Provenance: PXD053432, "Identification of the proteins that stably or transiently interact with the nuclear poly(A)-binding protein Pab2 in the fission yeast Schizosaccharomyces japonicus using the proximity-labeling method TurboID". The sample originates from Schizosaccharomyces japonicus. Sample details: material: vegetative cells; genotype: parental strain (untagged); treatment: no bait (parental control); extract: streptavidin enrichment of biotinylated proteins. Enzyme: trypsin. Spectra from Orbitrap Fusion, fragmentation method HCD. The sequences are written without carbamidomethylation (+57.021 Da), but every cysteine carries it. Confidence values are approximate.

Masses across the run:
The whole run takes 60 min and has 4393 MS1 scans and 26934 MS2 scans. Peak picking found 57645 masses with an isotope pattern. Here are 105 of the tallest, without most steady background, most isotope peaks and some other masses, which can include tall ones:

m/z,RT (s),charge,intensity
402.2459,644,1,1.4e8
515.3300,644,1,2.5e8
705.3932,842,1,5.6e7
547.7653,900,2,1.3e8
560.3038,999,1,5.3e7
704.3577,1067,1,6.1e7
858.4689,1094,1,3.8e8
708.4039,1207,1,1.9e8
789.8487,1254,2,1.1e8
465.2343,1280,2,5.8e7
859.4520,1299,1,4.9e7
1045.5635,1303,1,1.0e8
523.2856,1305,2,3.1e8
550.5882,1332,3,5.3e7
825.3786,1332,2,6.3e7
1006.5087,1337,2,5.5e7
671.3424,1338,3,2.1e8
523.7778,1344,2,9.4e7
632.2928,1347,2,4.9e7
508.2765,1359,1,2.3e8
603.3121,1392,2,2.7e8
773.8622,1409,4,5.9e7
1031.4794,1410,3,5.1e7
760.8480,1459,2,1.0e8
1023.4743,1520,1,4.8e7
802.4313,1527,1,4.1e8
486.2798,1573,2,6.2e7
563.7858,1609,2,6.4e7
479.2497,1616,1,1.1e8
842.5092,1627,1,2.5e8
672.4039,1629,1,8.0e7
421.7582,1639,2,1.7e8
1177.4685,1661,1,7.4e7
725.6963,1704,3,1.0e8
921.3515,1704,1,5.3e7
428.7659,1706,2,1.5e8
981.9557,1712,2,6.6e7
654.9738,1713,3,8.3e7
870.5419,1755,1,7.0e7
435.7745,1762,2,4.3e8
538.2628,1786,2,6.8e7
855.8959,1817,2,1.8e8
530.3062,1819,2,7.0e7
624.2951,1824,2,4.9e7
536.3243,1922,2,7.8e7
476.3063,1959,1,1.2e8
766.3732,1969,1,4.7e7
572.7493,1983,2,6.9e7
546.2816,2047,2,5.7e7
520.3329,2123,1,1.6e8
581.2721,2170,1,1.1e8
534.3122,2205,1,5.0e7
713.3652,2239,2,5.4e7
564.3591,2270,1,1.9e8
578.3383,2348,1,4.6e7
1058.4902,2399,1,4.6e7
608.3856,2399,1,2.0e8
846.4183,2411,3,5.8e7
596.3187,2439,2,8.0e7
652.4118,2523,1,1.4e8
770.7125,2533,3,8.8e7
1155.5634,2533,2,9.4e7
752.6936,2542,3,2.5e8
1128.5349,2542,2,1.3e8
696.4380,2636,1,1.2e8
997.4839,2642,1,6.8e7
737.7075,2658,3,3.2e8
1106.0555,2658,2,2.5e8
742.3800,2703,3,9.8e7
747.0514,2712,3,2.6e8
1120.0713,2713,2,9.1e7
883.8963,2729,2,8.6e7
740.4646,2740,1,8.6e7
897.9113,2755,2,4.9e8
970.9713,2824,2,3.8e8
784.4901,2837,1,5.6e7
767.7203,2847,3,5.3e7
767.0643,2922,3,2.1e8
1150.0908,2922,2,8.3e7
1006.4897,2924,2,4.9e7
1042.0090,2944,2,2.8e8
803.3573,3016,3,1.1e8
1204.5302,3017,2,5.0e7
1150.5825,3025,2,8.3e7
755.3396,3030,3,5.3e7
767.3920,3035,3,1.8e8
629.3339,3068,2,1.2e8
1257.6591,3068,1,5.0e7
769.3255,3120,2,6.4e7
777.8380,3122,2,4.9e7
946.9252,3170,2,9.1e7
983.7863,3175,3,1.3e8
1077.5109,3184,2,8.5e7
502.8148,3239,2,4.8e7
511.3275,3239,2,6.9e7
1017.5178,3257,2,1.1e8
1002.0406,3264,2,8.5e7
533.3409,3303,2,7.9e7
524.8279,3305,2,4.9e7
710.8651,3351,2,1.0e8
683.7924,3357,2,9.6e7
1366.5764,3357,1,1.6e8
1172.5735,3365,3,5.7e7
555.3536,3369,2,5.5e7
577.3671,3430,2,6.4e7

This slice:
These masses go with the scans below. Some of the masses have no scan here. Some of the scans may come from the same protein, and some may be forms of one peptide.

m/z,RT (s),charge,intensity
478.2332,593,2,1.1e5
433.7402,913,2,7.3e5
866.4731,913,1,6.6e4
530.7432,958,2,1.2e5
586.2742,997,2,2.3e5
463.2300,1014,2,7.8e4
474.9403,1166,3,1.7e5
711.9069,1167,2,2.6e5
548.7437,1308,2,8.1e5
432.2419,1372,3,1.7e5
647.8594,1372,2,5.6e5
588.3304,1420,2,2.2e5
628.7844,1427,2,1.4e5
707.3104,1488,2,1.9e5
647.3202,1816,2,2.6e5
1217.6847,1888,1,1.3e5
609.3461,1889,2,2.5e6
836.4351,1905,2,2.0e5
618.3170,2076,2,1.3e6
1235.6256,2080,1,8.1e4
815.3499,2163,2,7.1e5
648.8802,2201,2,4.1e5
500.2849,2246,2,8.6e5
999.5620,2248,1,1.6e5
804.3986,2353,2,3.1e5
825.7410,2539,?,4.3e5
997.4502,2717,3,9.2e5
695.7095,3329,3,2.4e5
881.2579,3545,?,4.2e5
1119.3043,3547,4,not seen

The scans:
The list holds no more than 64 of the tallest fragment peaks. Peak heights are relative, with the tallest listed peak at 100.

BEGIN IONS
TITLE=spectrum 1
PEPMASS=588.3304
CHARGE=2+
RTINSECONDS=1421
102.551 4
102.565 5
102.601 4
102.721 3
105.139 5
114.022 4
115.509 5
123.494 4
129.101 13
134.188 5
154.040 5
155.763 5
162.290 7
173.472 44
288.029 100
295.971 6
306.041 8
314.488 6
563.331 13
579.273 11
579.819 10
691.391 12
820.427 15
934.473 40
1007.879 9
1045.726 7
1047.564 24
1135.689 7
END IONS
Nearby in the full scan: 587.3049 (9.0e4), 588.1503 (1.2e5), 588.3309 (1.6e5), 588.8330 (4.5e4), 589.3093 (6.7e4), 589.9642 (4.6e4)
Suggested sequence: KLNEQFVAAR, 99%
Identified fragments: 563.331 is y5, 579.819 is precursor-17^2, 691.391 is y6, 820.427 is y7, 934.473 is y8, 1047.564 is y9

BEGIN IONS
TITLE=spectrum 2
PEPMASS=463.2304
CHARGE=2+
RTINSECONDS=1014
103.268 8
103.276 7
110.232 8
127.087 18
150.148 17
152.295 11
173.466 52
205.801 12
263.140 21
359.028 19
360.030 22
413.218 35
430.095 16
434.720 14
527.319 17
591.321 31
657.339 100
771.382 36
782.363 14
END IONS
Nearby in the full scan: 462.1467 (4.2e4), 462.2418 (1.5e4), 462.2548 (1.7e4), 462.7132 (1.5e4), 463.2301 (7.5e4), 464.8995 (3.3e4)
Suggested sequence: GPNPFHEK, 85%
Identified fragments: 127.087 is a2, 413.218 is y3, 434.720 is y7^2, 657.339 is y5, 771.382 is y6

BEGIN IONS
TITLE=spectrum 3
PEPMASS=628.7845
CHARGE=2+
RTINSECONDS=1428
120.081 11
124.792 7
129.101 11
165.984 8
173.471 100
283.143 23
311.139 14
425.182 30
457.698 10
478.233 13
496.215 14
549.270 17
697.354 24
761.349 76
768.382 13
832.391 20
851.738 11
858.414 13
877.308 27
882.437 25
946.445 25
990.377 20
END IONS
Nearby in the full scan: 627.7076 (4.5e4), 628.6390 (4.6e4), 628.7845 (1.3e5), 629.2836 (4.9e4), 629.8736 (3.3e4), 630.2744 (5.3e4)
Suggested sequence: FYNAPDAPSM[Oxidation]K, 99%
Identified fragments: 120.081 is immonium F, 129.101 is y1-18, 283.143 is a2, 311.139 is b2, 425.182 is b3, 478.233 is y4, 496.215 is b4, 549.270 is y5, 697.354 is y7-64, 761.349 is y7, 832.391 is y8, 882.437 is y9-64

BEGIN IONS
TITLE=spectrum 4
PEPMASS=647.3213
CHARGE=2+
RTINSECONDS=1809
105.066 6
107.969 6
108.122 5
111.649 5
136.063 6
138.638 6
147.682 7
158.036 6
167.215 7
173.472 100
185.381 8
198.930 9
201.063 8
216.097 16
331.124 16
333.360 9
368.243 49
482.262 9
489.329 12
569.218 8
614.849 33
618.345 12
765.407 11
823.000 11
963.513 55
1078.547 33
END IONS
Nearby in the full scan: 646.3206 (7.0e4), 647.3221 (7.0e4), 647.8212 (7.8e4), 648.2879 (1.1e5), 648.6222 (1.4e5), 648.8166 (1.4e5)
Suggested sequence: SQDPTFLETQK, 90%
Identified fragments: 216.097 is b2, 331.124 is b3, 482.262 is y8^2, 618.345 is y5, 765.407 is y6, 963.513 is y8, 1078.547 is y9

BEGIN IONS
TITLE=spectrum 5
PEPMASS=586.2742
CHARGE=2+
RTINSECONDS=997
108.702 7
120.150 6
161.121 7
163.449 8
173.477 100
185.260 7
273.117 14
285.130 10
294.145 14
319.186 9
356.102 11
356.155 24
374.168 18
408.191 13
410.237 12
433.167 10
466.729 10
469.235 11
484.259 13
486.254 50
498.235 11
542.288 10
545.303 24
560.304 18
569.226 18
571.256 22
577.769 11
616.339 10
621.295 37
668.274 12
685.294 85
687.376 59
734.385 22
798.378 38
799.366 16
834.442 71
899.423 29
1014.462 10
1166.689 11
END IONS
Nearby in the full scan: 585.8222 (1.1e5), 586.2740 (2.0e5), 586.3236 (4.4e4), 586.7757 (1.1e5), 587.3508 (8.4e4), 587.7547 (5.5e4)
Suggested sequence: TGNTINYNM[Oxidation]K, 99%
Identified fragments: 273.117 is b3, 294.145 is y2, 356.155 is b4-18, 374.168 is b4, 408.191 is y3, 469.235 is b5-18, 498.235 is y8-18^2, 571.256 is y4, 577.769 is precursor-17^2, 621.295 is y5-64, 668.274 is y5-17, 685.294 is y5, 798.378 is y6, 899.423 is y7

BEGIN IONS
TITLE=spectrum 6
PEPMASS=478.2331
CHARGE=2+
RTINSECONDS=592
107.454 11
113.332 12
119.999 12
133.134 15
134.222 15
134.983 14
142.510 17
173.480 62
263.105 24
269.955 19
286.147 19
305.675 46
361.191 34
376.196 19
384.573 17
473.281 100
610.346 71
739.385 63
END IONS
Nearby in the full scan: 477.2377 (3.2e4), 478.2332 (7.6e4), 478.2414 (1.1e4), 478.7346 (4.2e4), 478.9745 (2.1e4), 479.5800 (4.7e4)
Suggested sequence: SEEHGLQR, 80%
Identified fragments: 286.147 is y2-17, 305.675 is y5^2, 361.191 is y6-18^2, 473.281 is y4, 610.346 is y5, 739.385 is y6

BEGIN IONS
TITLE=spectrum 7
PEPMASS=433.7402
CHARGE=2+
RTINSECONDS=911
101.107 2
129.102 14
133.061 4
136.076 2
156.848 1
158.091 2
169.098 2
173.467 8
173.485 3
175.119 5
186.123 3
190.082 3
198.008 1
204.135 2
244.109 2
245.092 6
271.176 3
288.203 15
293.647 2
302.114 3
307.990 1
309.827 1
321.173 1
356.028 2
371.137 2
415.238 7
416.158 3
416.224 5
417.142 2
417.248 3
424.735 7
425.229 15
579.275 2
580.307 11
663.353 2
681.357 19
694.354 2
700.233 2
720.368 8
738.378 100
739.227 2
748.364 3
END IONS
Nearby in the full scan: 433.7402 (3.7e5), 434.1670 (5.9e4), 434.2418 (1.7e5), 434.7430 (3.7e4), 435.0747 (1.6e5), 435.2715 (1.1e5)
Suggested sequence: KGTYELR, 99%
Identified fragments: 101.107 is a1, 136.076 is immonium Y, 158.091 is y1-17, 169.098 is b2-17, 175.119 is y1, 186.123 is b2, 271.176 is y2-17, 288.203 is y2, 417.248 is y3, 424.735 is precursor-18^2, 425.229 is precursor-17^2, 579.275 is b5, 580.307 is y4, 663.353 is y5-18, 681.357 is y5, 720.368 is y6-18, 738.378 is y6

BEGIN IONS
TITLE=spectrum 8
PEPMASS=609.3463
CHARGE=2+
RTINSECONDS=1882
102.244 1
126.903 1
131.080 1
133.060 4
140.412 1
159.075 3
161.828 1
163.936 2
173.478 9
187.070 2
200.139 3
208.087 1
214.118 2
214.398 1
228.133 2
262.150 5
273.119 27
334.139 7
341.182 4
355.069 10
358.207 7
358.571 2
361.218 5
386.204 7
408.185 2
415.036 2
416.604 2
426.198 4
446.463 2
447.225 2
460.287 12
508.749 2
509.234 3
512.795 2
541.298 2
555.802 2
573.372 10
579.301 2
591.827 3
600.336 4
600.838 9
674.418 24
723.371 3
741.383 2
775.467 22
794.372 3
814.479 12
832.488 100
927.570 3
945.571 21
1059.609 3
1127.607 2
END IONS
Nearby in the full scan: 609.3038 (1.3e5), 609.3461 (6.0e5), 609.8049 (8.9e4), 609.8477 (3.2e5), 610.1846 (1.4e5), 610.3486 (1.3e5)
Suggested sequence: TGNLGTTIVVSR, 99%
Identified fragments: 131.080 is a2, 159.075 is b2, 200.139 is int NL-28, 228.133 is int NL, 262.150 is y2, 273.119 is b3, 358.207 is a4, 361.218 is y3, 386.204 is b4, 426.198 is b5-17, 460.287 is y4, 573.372 is y5, 600.336 is precursor-18^2, 600.838 is precursor-17^2, 674.418 is y6, 741.383 is b8-17, 775.467 is y7, 814.479 is y8-18, 832.488 is y8, 945.571 is y9, 1059.609 is y10

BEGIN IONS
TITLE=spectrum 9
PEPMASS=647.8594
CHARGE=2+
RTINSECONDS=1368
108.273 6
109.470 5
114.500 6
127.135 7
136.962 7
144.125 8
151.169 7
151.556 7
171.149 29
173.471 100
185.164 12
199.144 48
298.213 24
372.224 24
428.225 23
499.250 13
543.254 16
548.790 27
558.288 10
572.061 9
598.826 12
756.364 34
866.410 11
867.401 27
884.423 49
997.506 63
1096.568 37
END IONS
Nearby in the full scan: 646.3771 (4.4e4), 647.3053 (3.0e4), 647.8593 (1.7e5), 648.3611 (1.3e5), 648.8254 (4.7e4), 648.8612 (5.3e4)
Suggested sequence: VVVLQNVDHGSK, 99%
Identified fragments: 171.149 is a2, 199.144 is b2, 298.213 is b3, 428.225 is y4, 543.254 is y5, 548.790 is y10^2, 756.364 is y7, 866.410 is y8-18, 867.401 is y8-17, 884.423 is y8, 997.506 is y9, 1096.568 is y10

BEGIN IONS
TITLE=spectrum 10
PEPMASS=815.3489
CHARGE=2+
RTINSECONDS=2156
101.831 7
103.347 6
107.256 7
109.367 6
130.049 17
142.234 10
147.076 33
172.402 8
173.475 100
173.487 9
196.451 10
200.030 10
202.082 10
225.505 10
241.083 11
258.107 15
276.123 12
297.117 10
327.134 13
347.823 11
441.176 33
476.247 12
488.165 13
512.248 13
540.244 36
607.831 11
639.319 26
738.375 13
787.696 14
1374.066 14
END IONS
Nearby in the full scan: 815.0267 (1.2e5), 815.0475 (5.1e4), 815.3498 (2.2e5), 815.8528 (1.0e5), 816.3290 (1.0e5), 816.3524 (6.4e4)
Suggested sequence: YYNVVVDNEEEEQ, 99%
Identified fragments: 130.049 is y1-17, 147.076 is y1, 258.107 is y2-18, 276.123 is y2, 327.134 is b2, 441.176 is b3, 476.247 is int YNVV, 488.165 is int DNEE, 512.248 is a4, 540.244 is b4, 639.319 is b5, 738.375 is b6

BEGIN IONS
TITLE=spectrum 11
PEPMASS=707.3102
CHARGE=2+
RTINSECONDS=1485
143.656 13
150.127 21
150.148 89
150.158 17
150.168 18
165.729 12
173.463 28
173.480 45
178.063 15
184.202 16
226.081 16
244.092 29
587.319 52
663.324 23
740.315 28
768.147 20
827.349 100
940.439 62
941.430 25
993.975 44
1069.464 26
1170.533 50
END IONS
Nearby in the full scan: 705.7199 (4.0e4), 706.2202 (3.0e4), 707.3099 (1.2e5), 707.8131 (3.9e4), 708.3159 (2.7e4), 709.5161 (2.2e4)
Suggested sequence: NETELSYSEDAR, 90%
Identified fragments: 226.081 is b2-18, 244.092 is b2, 740.315 is y6, 827.349 is y7, 940.439 is y8, 1069.464 is y9, 1170.533 is y10

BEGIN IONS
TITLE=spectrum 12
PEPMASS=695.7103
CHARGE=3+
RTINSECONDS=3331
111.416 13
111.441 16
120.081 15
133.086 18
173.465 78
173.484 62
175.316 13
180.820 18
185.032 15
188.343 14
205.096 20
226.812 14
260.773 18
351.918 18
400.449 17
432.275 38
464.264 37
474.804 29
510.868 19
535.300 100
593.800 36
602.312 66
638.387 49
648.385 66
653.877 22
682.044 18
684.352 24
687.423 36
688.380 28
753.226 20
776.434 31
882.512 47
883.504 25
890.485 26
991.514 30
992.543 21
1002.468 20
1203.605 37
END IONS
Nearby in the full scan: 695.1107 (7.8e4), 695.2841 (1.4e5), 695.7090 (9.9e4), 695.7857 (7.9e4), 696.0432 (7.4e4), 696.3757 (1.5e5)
Suggested sequence: IDKPALPFPDTNQLAAAFR, 90%
Identified fragments: 120.081 is immonium F, 464.264 is y4, 535.300 is y5, 593.800 is y11-17^2, 602.312 is y11^2, 638.387 is b6, 648.385 is y6, 776.434 is y7, 882.512 is b8, 890.485 is y8, 991.514 is y9, 1203.605 is y11

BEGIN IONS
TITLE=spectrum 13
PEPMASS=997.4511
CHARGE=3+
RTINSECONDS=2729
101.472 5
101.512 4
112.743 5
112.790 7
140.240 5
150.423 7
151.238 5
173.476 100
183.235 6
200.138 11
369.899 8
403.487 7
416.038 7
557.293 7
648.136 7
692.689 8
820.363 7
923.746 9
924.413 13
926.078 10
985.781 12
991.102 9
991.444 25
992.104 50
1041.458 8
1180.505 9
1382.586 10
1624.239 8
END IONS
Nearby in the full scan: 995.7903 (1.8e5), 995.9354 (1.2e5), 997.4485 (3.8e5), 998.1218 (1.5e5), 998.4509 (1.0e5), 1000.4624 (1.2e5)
Suggested sequence: no reliable match

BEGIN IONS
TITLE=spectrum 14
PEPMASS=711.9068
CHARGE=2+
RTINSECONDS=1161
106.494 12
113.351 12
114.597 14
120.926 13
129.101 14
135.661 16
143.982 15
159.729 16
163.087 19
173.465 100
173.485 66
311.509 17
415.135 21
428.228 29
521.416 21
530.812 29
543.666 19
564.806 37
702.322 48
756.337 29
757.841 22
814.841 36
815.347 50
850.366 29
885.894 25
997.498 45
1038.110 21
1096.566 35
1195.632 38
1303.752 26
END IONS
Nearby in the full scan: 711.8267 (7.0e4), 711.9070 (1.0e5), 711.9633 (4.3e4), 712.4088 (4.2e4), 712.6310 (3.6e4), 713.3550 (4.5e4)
Compared with scan 9, the neutral mass is about 128.09 Da heavier. Shared peaks include that scan's y4, y9 and y10.
Suggested sequence: KVVVLQNVDHGSK, 90%
Identified fragments: 129.101 is y1-18, 428.228 is y4, 997.498 is y9, 1096.566 is y10, 1195.632 is y11

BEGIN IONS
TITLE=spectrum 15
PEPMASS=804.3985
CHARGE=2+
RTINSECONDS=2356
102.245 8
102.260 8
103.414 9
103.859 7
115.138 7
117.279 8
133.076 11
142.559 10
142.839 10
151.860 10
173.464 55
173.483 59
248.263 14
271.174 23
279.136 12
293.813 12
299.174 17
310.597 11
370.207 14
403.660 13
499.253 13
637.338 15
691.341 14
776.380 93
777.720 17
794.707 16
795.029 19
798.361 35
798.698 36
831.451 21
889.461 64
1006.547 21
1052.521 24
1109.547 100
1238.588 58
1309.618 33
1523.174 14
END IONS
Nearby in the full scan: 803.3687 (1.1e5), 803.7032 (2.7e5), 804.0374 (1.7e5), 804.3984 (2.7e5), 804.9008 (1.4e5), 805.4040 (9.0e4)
Suggested sequence: AGGLAEGYLGNEELSK, 90%
Identified fragments: 271.174 is a4, 299.174 is b4, 370.207 is b5, 499.253 is b6, 776.380 is y7, 889.461 is y8, 1052.521 is y9, 1109.547 is y10, 1238.588 is y11, 1309.618 is y12

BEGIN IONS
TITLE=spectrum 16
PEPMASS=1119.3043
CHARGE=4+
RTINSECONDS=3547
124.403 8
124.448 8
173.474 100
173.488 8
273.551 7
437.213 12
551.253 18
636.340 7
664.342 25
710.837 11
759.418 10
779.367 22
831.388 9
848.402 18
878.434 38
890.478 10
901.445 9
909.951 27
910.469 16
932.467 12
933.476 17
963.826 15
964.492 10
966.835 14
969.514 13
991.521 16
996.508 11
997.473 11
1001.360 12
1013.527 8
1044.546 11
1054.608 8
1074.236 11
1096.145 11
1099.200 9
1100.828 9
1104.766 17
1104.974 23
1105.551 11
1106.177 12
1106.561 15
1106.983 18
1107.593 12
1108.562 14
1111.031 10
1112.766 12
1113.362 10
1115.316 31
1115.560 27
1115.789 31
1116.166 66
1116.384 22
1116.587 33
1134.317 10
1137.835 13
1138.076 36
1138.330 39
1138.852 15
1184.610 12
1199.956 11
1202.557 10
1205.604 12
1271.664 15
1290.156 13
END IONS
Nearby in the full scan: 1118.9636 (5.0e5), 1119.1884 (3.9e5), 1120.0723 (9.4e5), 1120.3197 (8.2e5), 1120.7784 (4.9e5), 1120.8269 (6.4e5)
Suggested sequence: unassigned

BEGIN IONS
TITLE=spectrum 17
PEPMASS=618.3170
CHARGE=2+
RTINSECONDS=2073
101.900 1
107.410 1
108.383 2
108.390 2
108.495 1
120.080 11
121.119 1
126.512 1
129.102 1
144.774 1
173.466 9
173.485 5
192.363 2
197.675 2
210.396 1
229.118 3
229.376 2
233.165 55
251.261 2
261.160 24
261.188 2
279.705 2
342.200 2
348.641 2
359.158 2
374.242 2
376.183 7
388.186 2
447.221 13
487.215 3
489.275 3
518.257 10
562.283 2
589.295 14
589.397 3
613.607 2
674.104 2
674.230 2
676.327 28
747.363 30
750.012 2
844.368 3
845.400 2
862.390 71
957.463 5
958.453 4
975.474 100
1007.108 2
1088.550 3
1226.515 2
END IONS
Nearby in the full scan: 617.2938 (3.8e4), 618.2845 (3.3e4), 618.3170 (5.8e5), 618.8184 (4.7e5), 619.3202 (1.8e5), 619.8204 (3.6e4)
Suggested sequence: FIIDASAAANDK, 99%
Identified fragments: 120.080 is immonium F, 129.102 is y1-18, 229.118 is int ID, 233.165 is a2, 261.160 is b2, 342.200 is int IID, 359.158 is y3-17, 374.242 is b3, 376.183 is y3, 447.221 is y4, 489.275 is b4, 518.257 is y5, 589.295 is y6, 676.327 is y7, 747.363 is y8, 862.390 is y9, 957.463 is b10-17, 958.453 is y10-17, 975.474 is y10, 1088.550 is y11

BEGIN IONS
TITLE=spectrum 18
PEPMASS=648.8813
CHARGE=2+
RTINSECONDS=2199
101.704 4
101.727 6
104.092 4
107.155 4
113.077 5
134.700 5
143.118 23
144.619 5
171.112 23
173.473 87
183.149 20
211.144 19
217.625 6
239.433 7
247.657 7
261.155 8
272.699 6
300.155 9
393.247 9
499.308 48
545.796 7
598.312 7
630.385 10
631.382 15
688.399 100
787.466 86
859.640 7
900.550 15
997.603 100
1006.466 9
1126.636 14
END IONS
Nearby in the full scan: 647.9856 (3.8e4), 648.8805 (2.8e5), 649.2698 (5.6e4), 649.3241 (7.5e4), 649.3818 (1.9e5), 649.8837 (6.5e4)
Suggested sequence: AVEPIVGGTVLNK, 99%
Identified fragments: 143.118 is a2, 171.112 is b2, 183.149 is int PI-28, 211.144 is int PI, 261.155 is y2, 300.155 is b3, 499.308 is y10^2, 631.382 is y6, 688.399 is y7, 787.466 is y8, 900.550 is y9, 997.603 is y10, 1126.636 is y11

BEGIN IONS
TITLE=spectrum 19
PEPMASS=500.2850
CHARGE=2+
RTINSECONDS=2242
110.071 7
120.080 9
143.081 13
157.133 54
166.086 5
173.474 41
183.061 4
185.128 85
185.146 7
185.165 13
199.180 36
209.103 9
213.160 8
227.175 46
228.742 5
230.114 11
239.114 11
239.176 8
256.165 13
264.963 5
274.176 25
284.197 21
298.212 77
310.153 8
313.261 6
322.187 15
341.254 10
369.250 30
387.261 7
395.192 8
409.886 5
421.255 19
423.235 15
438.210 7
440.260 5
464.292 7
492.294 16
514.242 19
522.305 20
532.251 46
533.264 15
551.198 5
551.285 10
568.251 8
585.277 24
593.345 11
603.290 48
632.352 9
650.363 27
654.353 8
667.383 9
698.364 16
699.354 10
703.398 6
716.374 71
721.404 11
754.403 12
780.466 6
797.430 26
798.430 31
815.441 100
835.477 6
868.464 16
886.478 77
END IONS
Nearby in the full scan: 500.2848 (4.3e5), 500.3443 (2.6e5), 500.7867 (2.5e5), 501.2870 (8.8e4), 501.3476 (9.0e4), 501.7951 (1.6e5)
Suggested sequence: IAVIAHTQF, 99%
Identified fragments: 110.071 is immonium H, 120.080 is immonium F, 157.133 is a2, 166.086 is y1, 185.128 is b2, 185.165 is int VI-28, 209.103 is int AH, 213.160 is int VI, 230.114 is int TQ, 239.114 is int HT, 284.197 is b3, 310.153 is int AHT, 322.187 is int IAH, 395.192 is y3, 421.255 is int VIAH, 423.235 is int IAHT, 438.210 is int AHTQ, 514.242 is y4-18, 532.251 is y4, 585.277 is y5-18, 603.290 is y5, 698.364 is y6-18, 716.374 is y6, 797.430 is y7-18, 815.441 is y7, 868.464 is y8-18, 886.478 is y8

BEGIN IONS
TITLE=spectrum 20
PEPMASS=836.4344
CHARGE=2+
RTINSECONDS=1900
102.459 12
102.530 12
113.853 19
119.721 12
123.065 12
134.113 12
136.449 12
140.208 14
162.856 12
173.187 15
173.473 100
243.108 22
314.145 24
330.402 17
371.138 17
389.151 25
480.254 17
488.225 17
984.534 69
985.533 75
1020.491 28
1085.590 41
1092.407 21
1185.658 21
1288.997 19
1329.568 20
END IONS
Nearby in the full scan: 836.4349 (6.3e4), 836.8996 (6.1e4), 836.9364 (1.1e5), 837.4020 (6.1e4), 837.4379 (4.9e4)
Suggested sequence: ECVVVTPPVTSSAPTK, 90%
Identified fragments: 371.138 is b3-18, 389.151 is b3, 488.225 is b4, 984.534 is y10, 985.533 is y10 13C, 1085.590 is y11

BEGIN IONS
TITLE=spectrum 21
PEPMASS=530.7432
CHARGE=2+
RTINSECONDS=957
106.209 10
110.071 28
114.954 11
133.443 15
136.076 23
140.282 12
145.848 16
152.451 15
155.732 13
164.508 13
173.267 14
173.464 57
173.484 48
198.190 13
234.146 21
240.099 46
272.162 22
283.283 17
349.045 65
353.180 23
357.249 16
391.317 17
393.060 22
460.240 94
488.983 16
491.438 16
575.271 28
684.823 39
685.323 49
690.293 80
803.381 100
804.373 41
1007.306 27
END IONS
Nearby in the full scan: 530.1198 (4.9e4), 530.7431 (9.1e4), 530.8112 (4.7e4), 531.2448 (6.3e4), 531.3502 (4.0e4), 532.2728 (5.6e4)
Suggested sequence: EQLDDPESK, 99%
Identified fragments: 234.146 is y2, 240.099 is b2-18, 353.180 is b3-18, 460.240 is y4, 575.271 is y5, 690.293 is y6, 803.381 is y7

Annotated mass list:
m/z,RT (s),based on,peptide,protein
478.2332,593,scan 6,SEEHGLQR (uncertain),"lys1, if the peptide is right"
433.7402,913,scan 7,KGTYELR,rpl22
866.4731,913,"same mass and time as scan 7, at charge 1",KGTYELR,rpl22
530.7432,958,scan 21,EQLDDPESK,MRNP complex (B6JVB7)
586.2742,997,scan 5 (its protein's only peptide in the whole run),TGNTINYNM[Oxidation]K,rpl39 (rests on one peptide)
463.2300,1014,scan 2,GPNPFHEK,MRNP complex (B6JVB7)
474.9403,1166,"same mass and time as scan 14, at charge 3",KVVVLQNVDHGSK,rpl27a
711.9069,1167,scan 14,KVVVLQNVDHGSK,rpl27a
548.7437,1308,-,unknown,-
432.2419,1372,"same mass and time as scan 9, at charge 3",VVVLQNVDHGSK,rpl27a
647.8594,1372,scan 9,VVVLQNVDHGSK,rpl27a
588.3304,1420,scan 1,KLNEQFVAAR,MRNP complex (B6JVB7)
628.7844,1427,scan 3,FYNAPDAPSM[Oxidation]K,lys1
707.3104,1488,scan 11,NETELSYSEDAR,lys1
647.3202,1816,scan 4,SQDPTFLETQK,lys1
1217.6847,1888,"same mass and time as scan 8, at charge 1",TGNLGTTIVVSR,rpl22
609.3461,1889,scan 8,TGNLGTTIVVSR,rpl22
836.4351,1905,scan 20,ECVVVTPPVTSSAPTK,lys1
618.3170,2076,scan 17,FIIDASAAANDK,rpl22
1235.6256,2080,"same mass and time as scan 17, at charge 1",FIIDASAAANDK,rpl22
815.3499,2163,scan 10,YYNVVVDNEEEEQ,rpl22
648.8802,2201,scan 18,AVEPIVGGTVLNK,MRNP complex (B6JVB7)
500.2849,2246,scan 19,IAVIAHTQF,rpl22
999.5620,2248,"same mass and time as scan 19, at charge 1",IAVIAHTQF,rpl22
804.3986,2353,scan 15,AGGLAEGYLGNEELSK,lys1
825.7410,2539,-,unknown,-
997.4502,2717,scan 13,unknown,-
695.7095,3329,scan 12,IDKPALPFPDTNQLAAAFR,lys1
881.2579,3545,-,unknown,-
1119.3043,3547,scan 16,unknown,-

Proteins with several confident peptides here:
- Scans 1, 2, 18 and 21: 4 peptides of MRNP complex (SJAG_00324, B6JVB7). These scans cover residues 44-51, 169-187 and 325-337 of its 472 residues.
- Scans 3, 4, 11, 12, 15 and 20: 6 peptides of Alpha-aminoadipate reductase (lys1, B6JWU4). These scans cover residues 167-177, 295-310, 619-629, 667-682, 850-868 and 969-980 of its 1414 residues. Scan 6 may belong here too.
- Scans 7, 8, 10, 17 and 19: 5 peptides of 60S ribosomal protein L22 (rpl22, B6JV20). These scans cover residues 12-23, 44-55, 61-69 and 98-117 of its 117 residues.
- Scans 9 and 14: 2 peptides of 60S ribosomal protein L27 (rpl27a, B6JYC8). These scans cover residues 22-34 of its 136 residues.